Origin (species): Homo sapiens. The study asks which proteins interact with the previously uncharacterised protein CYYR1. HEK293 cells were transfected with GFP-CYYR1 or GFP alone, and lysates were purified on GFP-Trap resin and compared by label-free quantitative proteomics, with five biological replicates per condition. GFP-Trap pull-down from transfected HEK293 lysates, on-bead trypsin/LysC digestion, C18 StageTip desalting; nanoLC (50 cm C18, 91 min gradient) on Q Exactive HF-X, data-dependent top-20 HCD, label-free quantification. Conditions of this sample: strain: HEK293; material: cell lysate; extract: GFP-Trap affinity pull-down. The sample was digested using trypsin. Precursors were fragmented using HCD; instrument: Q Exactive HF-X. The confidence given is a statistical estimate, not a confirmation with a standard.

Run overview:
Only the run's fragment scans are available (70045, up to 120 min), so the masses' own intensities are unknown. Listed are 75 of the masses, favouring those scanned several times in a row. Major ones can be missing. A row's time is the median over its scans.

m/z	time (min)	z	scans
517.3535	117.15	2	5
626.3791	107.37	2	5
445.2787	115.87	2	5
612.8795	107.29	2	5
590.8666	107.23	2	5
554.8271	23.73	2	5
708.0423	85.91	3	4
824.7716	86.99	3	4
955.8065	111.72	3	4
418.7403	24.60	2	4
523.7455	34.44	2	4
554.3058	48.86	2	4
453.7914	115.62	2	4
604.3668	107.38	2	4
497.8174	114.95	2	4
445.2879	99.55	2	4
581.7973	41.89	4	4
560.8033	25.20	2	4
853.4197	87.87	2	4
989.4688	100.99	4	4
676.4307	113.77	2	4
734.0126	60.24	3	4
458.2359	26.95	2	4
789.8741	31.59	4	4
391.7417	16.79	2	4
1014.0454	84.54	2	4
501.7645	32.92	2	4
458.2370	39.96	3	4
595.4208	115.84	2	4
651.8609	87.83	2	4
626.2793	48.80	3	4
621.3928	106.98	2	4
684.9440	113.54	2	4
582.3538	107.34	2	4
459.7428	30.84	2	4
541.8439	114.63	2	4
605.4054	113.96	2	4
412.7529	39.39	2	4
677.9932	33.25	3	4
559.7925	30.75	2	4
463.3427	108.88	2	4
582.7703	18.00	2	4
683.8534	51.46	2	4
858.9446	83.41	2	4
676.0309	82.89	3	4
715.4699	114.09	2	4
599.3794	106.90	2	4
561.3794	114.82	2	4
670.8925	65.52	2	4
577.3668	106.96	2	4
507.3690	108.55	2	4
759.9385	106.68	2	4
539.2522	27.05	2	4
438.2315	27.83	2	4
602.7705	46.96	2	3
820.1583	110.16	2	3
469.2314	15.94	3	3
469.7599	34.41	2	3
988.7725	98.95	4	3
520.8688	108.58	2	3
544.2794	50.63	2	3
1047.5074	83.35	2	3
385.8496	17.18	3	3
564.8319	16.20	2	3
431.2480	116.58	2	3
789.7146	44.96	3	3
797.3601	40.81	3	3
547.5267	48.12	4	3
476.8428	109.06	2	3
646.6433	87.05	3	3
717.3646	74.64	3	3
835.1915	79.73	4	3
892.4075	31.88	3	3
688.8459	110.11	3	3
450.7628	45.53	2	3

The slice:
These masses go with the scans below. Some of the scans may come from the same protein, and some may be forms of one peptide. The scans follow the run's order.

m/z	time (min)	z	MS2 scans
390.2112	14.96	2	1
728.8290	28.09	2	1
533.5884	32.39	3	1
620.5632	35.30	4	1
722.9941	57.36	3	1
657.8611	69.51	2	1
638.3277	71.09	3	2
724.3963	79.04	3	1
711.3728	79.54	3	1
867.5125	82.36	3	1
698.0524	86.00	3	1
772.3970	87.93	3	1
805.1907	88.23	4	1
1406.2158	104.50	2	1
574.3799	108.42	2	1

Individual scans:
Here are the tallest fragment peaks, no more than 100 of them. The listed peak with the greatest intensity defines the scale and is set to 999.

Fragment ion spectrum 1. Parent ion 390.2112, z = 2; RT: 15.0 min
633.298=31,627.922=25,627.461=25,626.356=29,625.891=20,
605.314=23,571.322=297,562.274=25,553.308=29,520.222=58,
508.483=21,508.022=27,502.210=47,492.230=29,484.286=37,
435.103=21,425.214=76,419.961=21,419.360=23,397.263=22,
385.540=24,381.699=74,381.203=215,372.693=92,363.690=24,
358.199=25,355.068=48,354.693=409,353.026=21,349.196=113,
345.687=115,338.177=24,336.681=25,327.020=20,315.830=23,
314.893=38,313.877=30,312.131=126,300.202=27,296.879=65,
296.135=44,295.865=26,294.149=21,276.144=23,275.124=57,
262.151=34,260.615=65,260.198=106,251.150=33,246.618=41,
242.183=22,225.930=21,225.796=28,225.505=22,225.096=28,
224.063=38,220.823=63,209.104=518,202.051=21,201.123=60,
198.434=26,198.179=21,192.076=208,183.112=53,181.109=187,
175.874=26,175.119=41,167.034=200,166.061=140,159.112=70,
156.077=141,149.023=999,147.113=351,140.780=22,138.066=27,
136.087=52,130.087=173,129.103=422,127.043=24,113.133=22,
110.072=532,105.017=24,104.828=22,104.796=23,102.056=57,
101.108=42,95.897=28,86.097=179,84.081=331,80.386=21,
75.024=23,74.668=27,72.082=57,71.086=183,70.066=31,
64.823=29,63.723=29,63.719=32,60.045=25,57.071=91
Ions assigned: [(110.07, "imm H"), (209.10, "b2"), (129.10, "y1-H2O"), (354.69, "y6^2+"), (147.11, "y1"), (84.08, "imm K-NH3"), (571.32, "y5"), (381.20, "parent-H2O^2+"), (181.11, "a2"), (86.10, "imm L/I"), (130.09, "y1-NH3"), (312.13, "int. HSS"), (345.69, "y6-H2O^2+"), (260.20, "y2"), (425.21, "int. SSHL"), (381.70, "parent-NH3^2+"), (260.62, "b5^2+"), (520.22, "b5"), (502.21, "b5-H2O"), (296.14, "b3"), (101.11, "imm K"), (484.29, "y4"), (251.15, "int. HL"), (633.30, "b6"), (553.31, "y5-H2O"), (492.23, "a5"), (225.10, "int. HS"), (60.05, "imm S"), (605.31, "a6"), (397.26, "y3")]
First choice: AHSSHLK [very high, 99%]
From: Cellular tumor antigen p53 (TP53, P04637)

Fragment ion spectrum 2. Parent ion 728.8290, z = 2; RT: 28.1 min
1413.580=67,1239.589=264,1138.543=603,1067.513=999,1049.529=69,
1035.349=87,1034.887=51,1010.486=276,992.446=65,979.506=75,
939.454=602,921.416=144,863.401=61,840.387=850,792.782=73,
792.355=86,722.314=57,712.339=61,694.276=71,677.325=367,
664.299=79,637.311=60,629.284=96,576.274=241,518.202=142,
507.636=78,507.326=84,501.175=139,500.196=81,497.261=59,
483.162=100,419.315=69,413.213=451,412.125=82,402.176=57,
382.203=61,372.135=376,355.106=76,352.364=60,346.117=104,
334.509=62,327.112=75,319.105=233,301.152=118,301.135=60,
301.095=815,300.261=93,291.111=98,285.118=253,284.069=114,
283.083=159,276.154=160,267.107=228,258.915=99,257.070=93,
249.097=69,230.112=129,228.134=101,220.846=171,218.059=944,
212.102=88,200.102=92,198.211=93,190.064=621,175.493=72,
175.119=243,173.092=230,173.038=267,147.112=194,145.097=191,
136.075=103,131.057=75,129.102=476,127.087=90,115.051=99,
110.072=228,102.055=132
Ions assigned: [(1067.51, "y9"), (218.06, "b2"), (840.39, "y6"), (301.10, "b3-H2O"), (190.06, "a2"), (1138.54, "y10"), (939.45, "y7"), (129.10, "y1-H2O"), (413.21, "y3"), (372.14, "b4-H2O"), (677.33, "y5"), (1010.49, "y8"), (1239.59, "y11"), (576.27, "y4"), (319.11, "b3"), (173.09, "int. TA"), (267.11, "int. HE"), (110.07, "imm H"), (147.11, "y1"), (145.10, "int. TA-CO"), (276.15, "y2"), (518.20, "b6"), (501.18, "b6-NH3"), (102.06, "imm E"), (230.11, "int. TAG"), (301.15, "int. TAGA"), (136.08, "imm Y"), (228.13, "int. GAV"), (291.11, "a3"), (200.10, "int. AGA"), (212.10, "int. TAG-H2O"), (500.20, "b6-H2O"), (249.10, "int. HE-H2O"), (402.18, "int. TYH")]
First choice: NCTAGAVYTYHEK [very high, 99%]
From: Nitric oxide synthase-interacting protein (NOSIP, Q9Y314)

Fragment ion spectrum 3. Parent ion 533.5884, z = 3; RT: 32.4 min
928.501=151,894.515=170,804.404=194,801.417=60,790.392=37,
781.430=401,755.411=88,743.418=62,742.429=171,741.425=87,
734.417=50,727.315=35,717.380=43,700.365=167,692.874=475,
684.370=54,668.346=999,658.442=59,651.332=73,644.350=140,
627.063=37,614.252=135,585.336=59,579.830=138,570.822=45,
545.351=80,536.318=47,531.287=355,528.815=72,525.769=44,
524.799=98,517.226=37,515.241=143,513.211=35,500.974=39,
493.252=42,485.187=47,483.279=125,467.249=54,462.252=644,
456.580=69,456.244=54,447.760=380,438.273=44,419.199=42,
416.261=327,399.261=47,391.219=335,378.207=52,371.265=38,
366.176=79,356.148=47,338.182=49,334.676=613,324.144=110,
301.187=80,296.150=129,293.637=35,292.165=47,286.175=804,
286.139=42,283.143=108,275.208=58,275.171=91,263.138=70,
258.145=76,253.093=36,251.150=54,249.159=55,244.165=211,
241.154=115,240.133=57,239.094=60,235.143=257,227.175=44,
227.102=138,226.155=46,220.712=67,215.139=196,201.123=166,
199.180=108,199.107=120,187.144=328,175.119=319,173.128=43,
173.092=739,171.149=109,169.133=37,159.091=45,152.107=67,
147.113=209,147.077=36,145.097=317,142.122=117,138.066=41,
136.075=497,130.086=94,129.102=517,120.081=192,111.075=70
Ions assigned: [(129.10, "y1-H2O"), (136.08, "imm Y"), (147.11, "y1"), (120.08, "imm F"), (700.37, "y5"), (201.12, "a2"), (614.25, "b5"), (130.09, "y1-NH3"), (366.18, "b3"), (801.42, "y6"), (585.34, "y4"), (275.21, "y2"), (338.18, "a3"), (438.27, "y3"), (493.25, "y8^2+"), (513.21, "b4")]
First choice: DIHM(+15.99)TPSTDFYKK [high, 90%]
From: Protein transport protein Sec24A (SEC24A, O95486)

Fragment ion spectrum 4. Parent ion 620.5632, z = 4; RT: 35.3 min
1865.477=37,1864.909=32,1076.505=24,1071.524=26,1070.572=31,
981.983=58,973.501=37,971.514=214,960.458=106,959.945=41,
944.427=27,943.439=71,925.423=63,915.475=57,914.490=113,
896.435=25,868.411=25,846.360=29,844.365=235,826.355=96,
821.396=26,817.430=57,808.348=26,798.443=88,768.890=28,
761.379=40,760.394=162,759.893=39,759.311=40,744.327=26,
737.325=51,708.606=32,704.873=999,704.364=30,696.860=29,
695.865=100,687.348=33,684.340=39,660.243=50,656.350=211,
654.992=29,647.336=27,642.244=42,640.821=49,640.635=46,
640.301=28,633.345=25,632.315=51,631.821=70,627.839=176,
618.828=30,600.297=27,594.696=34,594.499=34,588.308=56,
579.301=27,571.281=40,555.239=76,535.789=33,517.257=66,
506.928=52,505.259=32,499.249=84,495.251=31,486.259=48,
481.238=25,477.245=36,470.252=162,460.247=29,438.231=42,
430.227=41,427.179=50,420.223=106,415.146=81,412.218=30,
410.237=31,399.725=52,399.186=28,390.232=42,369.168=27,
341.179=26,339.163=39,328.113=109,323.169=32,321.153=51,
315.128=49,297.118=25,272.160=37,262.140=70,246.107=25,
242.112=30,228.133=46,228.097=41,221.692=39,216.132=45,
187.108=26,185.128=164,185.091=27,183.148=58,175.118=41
Ions assigned: [(704.87, "y14^2+"), (844.37, "b9"), (971.51, "y9"), (656.35, "y13^2+"), (627.84, "y12^2+"), (185.13, "b2"), (760.39, "y15-NH3^2+"), (470.25, "y14^3+"), (914.49, "y8"), (328.11, "int. PDD"), (695.87, "y14-H2O^2+"), (826.36, "b9-H2O"), (499.25, "b6-H2O"), (415.15, "int. SPDD"), (555.24, "int. PDDVQ"), (943.44, "b10"), (262.14, "y2"), (517.26, "b6"), (925.42, "b10-H2O"), (981.98, "y19^2+"), (817.43, "y7"), (427.18, "int. PDDV"), (486.26, "y9^2+"), (228.13, "int. VQ"), (216.13, "int. SK"), (390.23, "y3"), (438.23, "int. PGPSV"), (430.23, "b5"), (228.10, "int. SGT-H2O"), (759.89, "y15-H2O^2+"), (339.16, "int. PGPS"), (272.16, "b3"), (535.79, "y10^2+"), (505.26, "y4"), (410.24, "int. PPSK"), (1070.57, "y10"), (495.25, "int. PGPSVG"), (242.11, "int. GPS"), (618.83, "y12-H2O^2+"), (412.22, "b5-H2O"), (654.99, "y19^3+"), (768.89, "y15^2+"), (647.34, "y13-H2O^2+"), (579.30, "y11^2+"), (185.09, "int. SP"), (341.18, "int. GPSV"), (187.11, "y3-NH3^2+"), (633.35, "y5"), (246.11, "int. SGT")]
First choice: ALSGTSPDDVQPGPSVGPPSKDKDK [very high, 99%]
From: Nitric oxide synthase-interacting protein (NOSIP, Q9Y314)

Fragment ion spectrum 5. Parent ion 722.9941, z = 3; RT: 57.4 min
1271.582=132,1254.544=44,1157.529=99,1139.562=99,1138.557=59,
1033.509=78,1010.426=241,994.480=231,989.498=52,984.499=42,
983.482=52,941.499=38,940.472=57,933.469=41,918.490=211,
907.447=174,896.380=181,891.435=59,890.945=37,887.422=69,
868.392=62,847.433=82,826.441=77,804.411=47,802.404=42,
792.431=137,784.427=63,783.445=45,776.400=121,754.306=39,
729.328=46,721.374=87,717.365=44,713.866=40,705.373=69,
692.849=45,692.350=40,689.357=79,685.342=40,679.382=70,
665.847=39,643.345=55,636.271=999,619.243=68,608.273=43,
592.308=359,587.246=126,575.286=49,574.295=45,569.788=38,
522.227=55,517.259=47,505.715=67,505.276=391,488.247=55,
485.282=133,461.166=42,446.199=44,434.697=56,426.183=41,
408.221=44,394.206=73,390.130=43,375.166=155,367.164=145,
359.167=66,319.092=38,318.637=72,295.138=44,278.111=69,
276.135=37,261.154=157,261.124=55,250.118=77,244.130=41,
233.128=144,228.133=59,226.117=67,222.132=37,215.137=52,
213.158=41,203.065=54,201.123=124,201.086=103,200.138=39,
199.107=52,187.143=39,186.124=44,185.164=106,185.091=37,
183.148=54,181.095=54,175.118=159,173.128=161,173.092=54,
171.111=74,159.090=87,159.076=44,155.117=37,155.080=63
Ions assigned: [(636.27, "b5"), (505.28, "y4"), (592.31, "y5"), (1010.43, "b8"), (994.48, "y9"), (896.38, "b7"), (907.45, "y8"), (173.13, "int. SI-CO"), (261.15, "y2"), (375.17, "int. YNP"), (367.16, "b6^2+"), (792.43, "y7"), (1271.58, "y11"), (587.25, "b9^2+"), (201.12, "int. SI"), (1157.53, "y10"), (250.12, "int. YN-CO"), (318.64, "b5^2+"), (278.11, "int. YN"), (619.24, "b5-NH3"), (505.72, "b8^2+"), (359.17, "b3"), (868.39, "a7"), (522.23, "b4"), (488.25, "y4-NH3"), (203.07, "int. SD"), (575.29, "y5-NH3"), (574.30, "y5-H2O"), (446.20, "int. SPFN"), (408.22, "y3"), (1254.54, "y11-NH3"), (608.27, "a5"), (244.13, "y2-NH3"), (185.09, "int. SP")]
First choice: SRDYNPYNYSDSISPFNK [very high, 99%]
From: CLIP-associating protein 2 (CLASP2, O75122)

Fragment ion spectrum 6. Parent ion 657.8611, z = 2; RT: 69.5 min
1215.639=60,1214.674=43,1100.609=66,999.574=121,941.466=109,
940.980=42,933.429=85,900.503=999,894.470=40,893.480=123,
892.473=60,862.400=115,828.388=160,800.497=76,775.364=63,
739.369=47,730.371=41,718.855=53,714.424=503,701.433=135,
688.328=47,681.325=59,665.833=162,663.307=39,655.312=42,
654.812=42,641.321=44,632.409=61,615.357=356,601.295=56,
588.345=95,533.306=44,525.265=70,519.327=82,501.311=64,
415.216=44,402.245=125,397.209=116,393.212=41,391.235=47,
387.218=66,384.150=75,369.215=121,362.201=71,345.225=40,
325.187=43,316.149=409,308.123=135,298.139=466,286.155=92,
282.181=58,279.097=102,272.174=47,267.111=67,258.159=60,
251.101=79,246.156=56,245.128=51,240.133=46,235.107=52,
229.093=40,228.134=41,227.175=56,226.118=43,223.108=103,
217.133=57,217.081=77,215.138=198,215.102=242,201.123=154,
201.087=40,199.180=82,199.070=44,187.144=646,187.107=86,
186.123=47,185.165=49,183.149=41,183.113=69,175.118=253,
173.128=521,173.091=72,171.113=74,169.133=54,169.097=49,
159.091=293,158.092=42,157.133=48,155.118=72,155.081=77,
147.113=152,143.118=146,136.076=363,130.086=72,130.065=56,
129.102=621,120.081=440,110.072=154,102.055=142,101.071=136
Ions assigned: [(900.50, "y8"), (714.42, "y7"), (298.14, "b3-H2O"), (316.15, "b3"), (615.36, "y6"), (159.09, "imm W"), (175.12, "y1"), (215.10, "b2"), (402.25, "y4"), (999.57, "y9"), (397.21, "b4-H2O"), (187.11, "a2"), (1100.61, "y10"), (501.31, "y5"), (1215.64, "y11"), (601.30, "b5"), (415.22, "b4"), (158.09, "y1-NH3"), (228.13, "int. GGL"), (345.23, "y3")]
First choice: VDTVWVNVGGLR [very high, 99%]
From: tRNA (guanine(6)-N(2))-methyltransferase THUMP3 (THUMPD3, Q9BV44)

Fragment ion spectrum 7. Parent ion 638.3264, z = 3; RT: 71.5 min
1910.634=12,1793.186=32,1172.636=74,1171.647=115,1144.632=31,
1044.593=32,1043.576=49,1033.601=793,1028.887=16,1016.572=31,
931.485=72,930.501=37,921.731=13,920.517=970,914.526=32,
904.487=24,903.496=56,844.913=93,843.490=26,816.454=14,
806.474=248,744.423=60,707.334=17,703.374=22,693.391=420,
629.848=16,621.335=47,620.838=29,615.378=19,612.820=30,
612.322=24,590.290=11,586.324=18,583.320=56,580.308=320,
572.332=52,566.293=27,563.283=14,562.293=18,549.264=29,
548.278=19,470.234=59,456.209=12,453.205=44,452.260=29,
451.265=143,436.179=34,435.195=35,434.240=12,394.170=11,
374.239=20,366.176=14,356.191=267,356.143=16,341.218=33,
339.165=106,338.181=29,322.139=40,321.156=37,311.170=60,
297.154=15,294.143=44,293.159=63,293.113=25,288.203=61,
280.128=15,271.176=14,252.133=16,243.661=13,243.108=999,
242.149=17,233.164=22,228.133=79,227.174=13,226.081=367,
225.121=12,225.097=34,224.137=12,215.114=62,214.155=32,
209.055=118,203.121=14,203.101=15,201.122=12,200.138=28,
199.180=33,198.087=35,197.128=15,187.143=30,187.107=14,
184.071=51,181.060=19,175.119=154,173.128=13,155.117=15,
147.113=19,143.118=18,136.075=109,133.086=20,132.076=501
Ions assigned: [(136.08, "imm Y"), (744.42, "y6"), (1043.58, "y9"), (914.53, "y8"), (843.49, "y7"), (374.24, "y3"), (615.38, "y5"), (147.11, "y1"), (707.33, "b7"), (203.10, "b2"), (456.21, "b5-NH3")]
First choice: TTGNVYAYEAVEQLNIK [high, 90%]
From: RING-type E3 ubiquitin-protein ligase PPIL2 (PPIL2, Q13356)

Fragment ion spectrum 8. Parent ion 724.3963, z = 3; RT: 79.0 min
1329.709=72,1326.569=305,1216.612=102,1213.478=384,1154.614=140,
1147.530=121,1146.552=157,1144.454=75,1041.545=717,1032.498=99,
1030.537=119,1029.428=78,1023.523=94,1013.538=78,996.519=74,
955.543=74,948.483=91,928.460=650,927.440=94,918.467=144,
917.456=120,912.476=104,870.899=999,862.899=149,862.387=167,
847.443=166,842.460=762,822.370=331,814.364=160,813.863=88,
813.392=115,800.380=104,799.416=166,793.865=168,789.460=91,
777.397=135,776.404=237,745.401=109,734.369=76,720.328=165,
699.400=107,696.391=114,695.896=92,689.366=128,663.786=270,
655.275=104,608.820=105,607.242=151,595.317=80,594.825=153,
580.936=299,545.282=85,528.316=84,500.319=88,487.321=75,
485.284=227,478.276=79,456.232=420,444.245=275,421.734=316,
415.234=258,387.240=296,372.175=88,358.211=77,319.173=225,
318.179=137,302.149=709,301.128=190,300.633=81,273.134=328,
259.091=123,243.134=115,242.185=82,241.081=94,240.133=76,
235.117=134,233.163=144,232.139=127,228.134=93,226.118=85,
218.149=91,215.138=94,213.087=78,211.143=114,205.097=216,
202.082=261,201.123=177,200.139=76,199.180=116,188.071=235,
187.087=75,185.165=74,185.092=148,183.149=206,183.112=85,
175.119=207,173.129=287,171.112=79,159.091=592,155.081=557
Ions assigned: [(842.46, "y8"), (159.09, "imm W"), (421.73, "y8^2+"), (444.25, "y4"), (201.12, "y2-NH3"), (1030.54, "b9"), (745.40, "y7"), (699.40, "b6"), (608.82, "b10^2+"), (1216.61, "b10"), (218.15, "y2"), (545.28, "y5"), (226.12, "b2-H2O"), (478.28, "y9^2+"), (1013.54, "b9-NH3"), (200.14, "y2-H2O"), (955.54, "y9"), (1329.71, "b11")]
First choice: DKDKVLPSFWIPSLTPEAK [high, 90%]
From: Nitric oxide synthase-interacting protein (NOSIP, Q9Y314)

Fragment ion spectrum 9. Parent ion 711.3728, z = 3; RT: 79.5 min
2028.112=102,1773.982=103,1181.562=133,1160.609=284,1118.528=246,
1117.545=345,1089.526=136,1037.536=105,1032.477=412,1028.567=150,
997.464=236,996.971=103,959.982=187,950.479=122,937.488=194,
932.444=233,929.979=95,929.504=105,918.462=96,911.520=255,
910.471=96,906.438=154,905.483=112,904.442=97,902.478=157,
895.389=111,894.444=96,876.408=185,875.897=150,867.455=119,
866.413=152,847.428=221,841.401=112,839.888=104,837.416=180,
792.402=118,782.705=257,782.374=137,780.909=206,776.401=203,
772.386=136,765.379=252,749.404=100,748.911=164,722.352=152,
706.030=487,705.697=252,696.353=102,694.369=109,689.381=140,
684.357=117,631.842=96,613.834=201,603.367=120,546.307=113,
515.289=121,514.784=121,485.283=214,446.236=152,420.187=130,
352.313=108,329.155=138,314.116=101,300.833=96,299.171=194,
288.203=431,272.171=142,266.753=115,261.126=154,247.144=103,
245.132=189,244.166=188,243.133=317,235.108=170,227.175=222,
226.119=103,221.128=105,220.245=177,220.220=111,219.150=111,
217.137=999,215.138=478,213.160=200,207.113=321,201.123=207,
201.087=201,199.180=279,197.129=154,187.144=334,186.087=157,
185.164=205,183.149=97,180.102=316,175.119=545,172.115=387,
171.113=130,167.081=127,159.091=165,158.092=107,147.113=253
Ions assigned: [(175.12, "y1"), (706.03, "parent-NH3^3+ isotope"), (765.38, "b14^2+"), (705.70, "parent-NH3^3+"), (613.83, "b11^2+"), (959.98, "y17^2+"), (902.48, "y16^2+"), (906.44, "y8"), (329.16, "b3"), (603.37, "y5"), (158.09, "y1-NH3"), (929.98, "b17^2+")]
First choice: RGDFIPGLRVDGMDILCVR [high, 90%]
From: Pyruvate dehydrogenase E1 component subunit alpha, somatic form, mitochondrial (PDHA1, P08559)

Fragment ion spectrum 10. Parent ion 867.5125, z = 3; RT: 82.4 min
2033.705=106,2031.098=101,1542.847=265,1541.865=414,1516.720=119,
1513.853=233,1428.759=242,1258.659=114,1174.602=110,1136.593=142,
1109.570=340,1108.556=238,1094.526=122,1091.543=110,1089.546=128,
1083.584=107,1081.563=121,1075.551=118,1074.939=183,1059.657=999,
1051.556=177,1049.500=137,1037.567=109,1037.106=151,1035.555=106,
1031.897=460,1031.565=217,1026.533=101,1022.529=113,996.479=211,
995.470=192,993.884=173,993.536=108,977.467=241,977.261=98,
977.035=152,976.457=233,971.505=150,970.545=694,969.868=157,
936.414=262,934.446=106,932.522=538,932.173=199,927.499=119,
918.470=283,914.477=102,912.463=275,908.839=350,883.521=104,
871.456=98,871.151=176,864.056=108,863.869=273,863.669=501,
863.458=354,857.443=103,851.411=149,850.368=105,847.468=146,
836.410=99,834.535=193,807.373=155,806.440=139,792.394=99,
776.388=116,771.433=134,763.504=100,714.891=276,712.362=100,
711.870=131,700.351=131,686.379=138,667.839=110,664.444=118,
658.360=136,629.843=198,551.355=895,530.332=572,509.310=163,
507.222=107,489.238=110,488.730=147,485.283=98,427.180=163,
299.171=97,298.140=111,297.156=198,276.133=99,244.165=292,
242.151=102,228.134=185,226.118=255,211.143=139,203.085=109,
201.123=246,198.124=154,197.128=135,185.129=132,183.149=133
Ions assigned: [(1059.66, "y10"), (551.36, "y5"), (530.33, "y10^2+"), (1541.87, "b14"), (244.17, "y2"), (714.89, "b13^2+"), (201.12, "b2"), (1428.76, "b13"), (629.84, "b11^2+"), (297.16, "int. PQA"), (834.54, "y8"), (509.31, "int. PQAVL"), (686.38, "b12^2+"), (771.43, "b14^2+"), (664.44, "y6"), (1258.66, "b11"), (763.50, "y7"), (299.17, "int. QAV")]
First choice: SLKRPLEATFDLGIPQAVLPPLPK [high, 90%]
From: Muscleblind-like protein 1 (MBNL1, Q9NR56)

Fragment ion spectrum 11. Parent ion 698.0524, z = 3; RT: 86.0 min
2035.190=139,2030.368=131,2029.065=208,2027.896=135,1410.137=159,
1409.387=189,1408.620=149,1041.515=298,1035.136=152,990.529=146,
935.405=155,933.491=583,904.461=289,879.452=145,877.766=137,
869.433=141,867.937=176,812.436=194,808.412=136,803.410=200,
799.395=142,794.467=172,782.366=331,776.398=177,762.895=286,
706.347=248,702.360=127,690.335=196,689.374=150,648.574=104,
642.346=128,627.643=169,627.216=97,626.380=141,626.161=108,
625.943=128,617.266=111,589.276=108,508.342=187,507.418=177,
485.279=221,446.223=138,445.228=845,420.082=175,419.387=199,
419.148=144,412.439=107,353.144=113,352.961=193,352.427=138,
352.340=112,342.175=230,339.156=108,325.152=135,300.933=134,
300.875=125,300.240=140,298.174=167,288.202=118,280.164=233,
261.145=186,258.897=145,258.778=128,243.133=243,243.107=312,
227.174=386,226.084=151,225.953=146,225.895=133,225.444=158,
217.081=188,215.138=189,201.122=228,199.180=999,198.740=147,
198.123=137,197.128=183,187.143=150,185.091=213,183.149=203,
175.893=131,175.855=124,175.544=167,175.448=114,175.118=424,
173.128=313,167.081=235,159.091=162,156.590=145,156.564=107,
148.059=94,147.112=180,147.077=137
Ions assigned: [(199.18, "a2"), (933.49, "y16^2+"), (175.12, "y1"), (227.17, "b2"), (1041.52, "y9"), (904.46, "y8"), (762.90, "y13^2+"), (706.35, "y12^2+"), (342.18, "int. NQV"), (803.41, "y7"), (690.34, "y6"), (812.44, "y14^2+"), (867.94, "y15-NH3^2+")]
First choice: LINQVLELQHTLEDLSAR [high, 90%]
From: Short coiled-coil protein (SCOC, Q9UIL1)

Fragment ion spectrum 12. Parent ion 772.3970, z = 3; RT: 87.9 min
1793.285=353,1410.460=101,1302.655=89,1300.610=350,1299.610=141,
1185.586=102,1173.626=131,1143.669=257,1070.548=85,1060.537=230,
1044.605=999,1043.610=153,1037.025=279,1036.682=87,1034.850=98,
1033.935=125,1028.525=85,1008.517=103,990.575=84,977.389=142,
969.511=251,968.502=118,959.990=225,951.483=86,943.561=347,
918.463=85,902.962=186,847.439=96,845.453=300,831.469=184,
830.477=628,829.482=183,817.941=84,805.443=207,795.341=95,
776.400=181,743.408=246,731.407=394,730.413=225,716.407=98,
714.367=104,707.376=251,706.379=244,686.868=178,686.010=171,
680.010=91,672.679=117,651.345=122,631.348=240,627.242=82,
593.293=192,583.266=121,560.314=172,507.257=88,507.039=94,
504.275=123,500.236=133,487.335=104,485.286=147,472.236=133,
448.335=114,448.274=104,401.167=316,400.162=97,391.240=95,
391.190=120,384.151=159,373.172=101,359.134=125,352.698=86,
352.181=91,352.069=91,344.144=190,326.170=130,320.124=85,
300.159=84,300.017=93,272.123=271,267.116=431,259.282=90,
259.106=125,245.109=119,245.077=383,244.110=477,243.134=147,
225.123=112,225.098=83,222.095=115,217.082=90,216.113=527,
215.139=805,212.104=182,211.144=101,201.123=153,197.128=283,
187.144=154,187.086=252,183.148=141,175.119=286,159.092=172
Ions assigned: [(215.14, "a2"), (845.45, "y15^2+"), (1037.03, "y19^2+"), (743.41, "y13^2+"), (1060.54, "y9"), (959.99, "y17^2+"), (902.96, "y16^2+"), (829.48, "y7"), (686.87, "y12^2+"), (384.15, "int. GPND"), (201.12, "y2-NH3"), (243.13, "b2"), (1173.63, "y10"), (651.35, "y11^2+"), (672.68, "y18^3+"), (225.12, "b2-H2O"), (487.34, "y4"), (1008.52, "y18^2+"), (716.41, "y6"), (951.48, "y17-NH3^2+"), (320.12, "int. DGF"), (1028.53, "y19-NH3^2+"), (300.16, "b3")]
First choice: EIGPNDGFLAQLCQLNDRLAK [very high, 99%]
From: Dual specificity protein phosphatase 3 (DUSP3, P51452)
Probably mixed in: GWDDTYVLSDMLK [z=2] - b3 359.13, y5 593.29, y6 706.38, y7 805.44, y8 968.50, y11 1299.61

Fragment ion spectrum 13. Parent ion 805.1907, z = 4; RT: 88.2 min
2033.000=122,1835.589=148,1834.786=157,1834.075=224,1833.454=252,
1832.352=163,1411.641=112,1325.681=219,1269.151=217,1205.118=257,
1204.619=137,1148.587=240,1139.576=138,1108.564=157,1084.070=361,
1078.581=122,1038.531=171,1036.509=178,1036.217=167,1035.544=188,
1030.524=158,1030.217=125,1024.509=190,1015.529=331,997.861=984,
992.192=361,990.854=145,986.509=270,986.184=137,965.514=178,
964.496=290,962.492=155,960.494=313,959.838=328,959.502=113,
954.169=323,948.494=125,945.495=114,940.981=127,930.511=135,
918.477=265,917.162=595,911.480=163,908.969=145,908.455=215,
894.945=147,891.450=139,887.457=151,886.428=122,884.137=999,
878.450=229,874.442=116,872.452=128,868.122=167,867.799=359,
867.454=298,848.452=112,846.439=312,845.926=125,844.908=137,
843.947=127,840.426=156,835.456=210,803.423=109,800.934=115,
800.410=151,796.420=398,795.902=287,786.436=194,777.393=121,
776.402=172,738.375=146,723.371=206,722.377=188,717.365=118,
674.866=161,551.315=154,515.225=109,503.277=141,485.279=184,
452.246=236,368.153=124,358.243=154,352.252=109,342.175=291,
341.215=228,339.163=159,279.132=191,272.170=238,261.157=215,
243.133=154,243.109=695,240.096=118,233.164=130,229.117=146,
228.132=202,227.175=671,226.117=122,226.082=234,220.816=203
Relative to scan 11, this peptide measures about 1125.60 Da heavier. The peaks in common include scan 11's b2. Shifted by that mass, divided by the ion's charge: that scan's y12^2+ to 1269.15 (y22^2+ here), y13^2+ to 1325.68 (y23^2+ here).
Ions assigned: [(884.14, "y23^3+"), (997.86, "y26^3+"), (227.18, "b2"), (917.16, "y24^3+"), (1084.07, "y19^2+"), (1015.53, "y18^2+"), (959.84, "y25^3+"), (846.44, "y22^3+"), (342.18, "int. NQV"), (1205.12, "y21^2+ isotope"), (452.25, "b4-NH3"), (341.22, "b3"), (1325.68, "y23^2+"), (1269.15, "y22^2+"), (908.46, "y16^2+"), (786.44, "y14^2+"), (1035.54, "y27^3+"), (243.13, "y4-H2O^2+"), (551.32, "b5-NH3"), (503.28, "y4"), (1139.58, "y20-NH3^2+"), (1204.62, "y21^2+"), (930.51, "y8"), (843.95, "y15^2+"), (1078.58, "b19-NH3^2+"), (800.93, "parent-NH3^4+"), (959.50, "b17^2+"), (803.42, "y21^3+")]
First choice: LINQVLELQHTLEDLSARVDAVKEENLK [very high, 99%]
From: Short coiled-coil protein (SCOC, Q9UIL1)

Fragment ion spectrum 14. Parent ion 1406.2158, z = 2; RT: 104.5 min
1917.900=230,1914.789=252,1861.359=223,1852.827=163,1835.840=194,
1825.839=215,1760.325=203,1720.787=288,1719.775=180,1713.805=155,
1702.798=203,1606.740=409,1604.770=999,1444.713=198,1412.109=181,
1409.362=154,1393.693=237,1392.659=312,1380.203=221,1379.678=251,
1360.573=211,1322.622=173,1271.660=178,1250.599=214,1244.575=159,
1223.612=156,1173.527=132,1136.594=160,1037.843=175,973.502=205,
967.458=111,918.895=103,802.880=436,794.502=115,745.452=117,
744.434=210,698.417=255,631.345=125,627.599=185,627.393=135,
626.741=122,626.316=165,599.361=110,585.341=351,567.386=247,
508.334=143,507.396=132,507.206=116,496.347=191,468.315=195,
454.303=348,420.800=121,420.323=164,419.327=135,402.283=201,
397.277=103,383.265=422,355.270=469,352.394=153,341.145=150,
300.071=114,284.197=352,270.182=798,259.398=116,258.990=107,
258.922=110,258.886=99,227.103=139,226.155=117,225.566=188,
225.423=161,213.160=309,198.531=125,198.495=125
Ions assigned: [(284.20, "b3"), (567.39, "b6"), (496.35, "b5"), (1713.81, "y17"), (397.28, "b4")]
First choice: AVLLVAHPPCPSPAASMPALDSEDAPVR [low, 50%]; alternatively HADHSSLTLGSGSSTTRLTQGIGRSQR with an M+1 precursor [very low, 20%]
From: Tigger transposable element-derived protein 5 (TIGD5, Q53EQ6), if the peptide is right

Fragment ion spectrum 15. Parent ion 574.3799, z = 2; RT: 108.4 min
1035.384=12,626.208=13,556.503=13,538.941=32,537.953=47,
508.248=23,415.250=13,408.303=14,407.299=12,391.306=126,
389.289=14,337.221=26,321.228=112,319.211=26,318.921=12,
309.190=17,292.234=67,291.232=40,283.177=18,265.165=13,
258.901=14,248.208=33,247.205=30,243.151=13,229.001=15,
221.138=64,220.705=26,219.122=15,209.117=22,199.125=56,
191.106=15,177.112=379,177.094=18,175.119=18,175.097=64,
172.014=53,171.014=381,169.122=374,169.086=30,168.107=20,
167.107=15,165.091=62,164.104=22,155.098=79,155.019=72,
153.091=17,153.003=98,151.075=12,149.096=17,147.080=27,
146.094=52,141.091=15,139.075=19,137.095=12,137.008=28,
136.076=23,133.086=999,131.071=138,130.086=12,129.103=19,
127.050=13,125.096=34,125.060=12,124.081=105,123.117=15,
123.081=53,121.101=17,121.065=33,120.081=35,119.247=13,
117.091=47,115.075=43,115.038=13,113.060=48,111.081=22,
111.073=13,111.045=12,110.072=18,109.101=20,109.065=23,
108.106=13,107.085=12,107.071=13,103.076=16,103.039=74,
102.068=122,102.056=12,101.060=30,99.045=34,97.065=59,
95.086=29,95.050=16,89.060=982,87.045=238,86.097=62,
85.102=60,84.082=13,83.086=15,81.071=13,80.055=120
Ions assigned: nothing assigned
First choice: no peptide assigned

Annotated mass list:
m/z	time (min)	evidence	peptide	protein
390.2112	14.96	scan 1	AHSSHLK	TP53
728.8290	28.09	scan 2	NCTAGAVYTYHEK	NOSIP
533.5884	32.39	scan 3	DIHM(+15.99)TPSTDFYKK	SEC24A
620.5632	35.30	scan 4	ALSGTSPDDVQPGPSVGPPSKDKDK	NOSIP
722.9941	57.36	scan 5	SRDYNPYNYSDSISPFNK	CLASP2
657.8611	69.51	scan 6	VDTVWVNVGGLR	THUMPD3
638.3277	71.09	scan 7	TTGNVYAYEAVEQLNIK	PPIL2
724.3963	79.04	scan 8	DKDKVLPSFWIPSLTPEAK	NOSIP
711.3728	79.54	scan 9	RGDFIPGLRVDGMDILCVR	PDHA1
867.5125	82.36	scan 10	SLKRPLEATFDLGIPQAVLPPLPK	MBNL1
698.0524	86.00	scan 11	LINQVLELQHTLEDLSAR	SCOC
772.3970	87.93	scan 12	EIGPNDGFLAQLCQLNDRLAK	DUSP3
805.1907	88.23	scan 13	LINQVLELQHTLEDLSARVDAVKEENLK	SCOC
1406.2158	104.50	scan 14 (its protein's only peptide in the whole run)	AVLLVAHPPCPSPAASMPALDSEDAPVR (only a guess)	TIGD5, if the peptide is right (rests on one peptide)
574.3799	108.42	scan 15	unassigned	-

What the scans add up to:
- Scans 2, 4 and 8: 3 peptides of Nitric oxide synthase-interacting protein (NOSIP, Q9Y314). These scans cover residues 7-19 and 133-172 of its 301 residues.
- Scans 11 and 13: 2 peptides of Short coiled-coil protein (SCOC, Q9UIL1). These scans cover residues 100-127 of its 159 residues.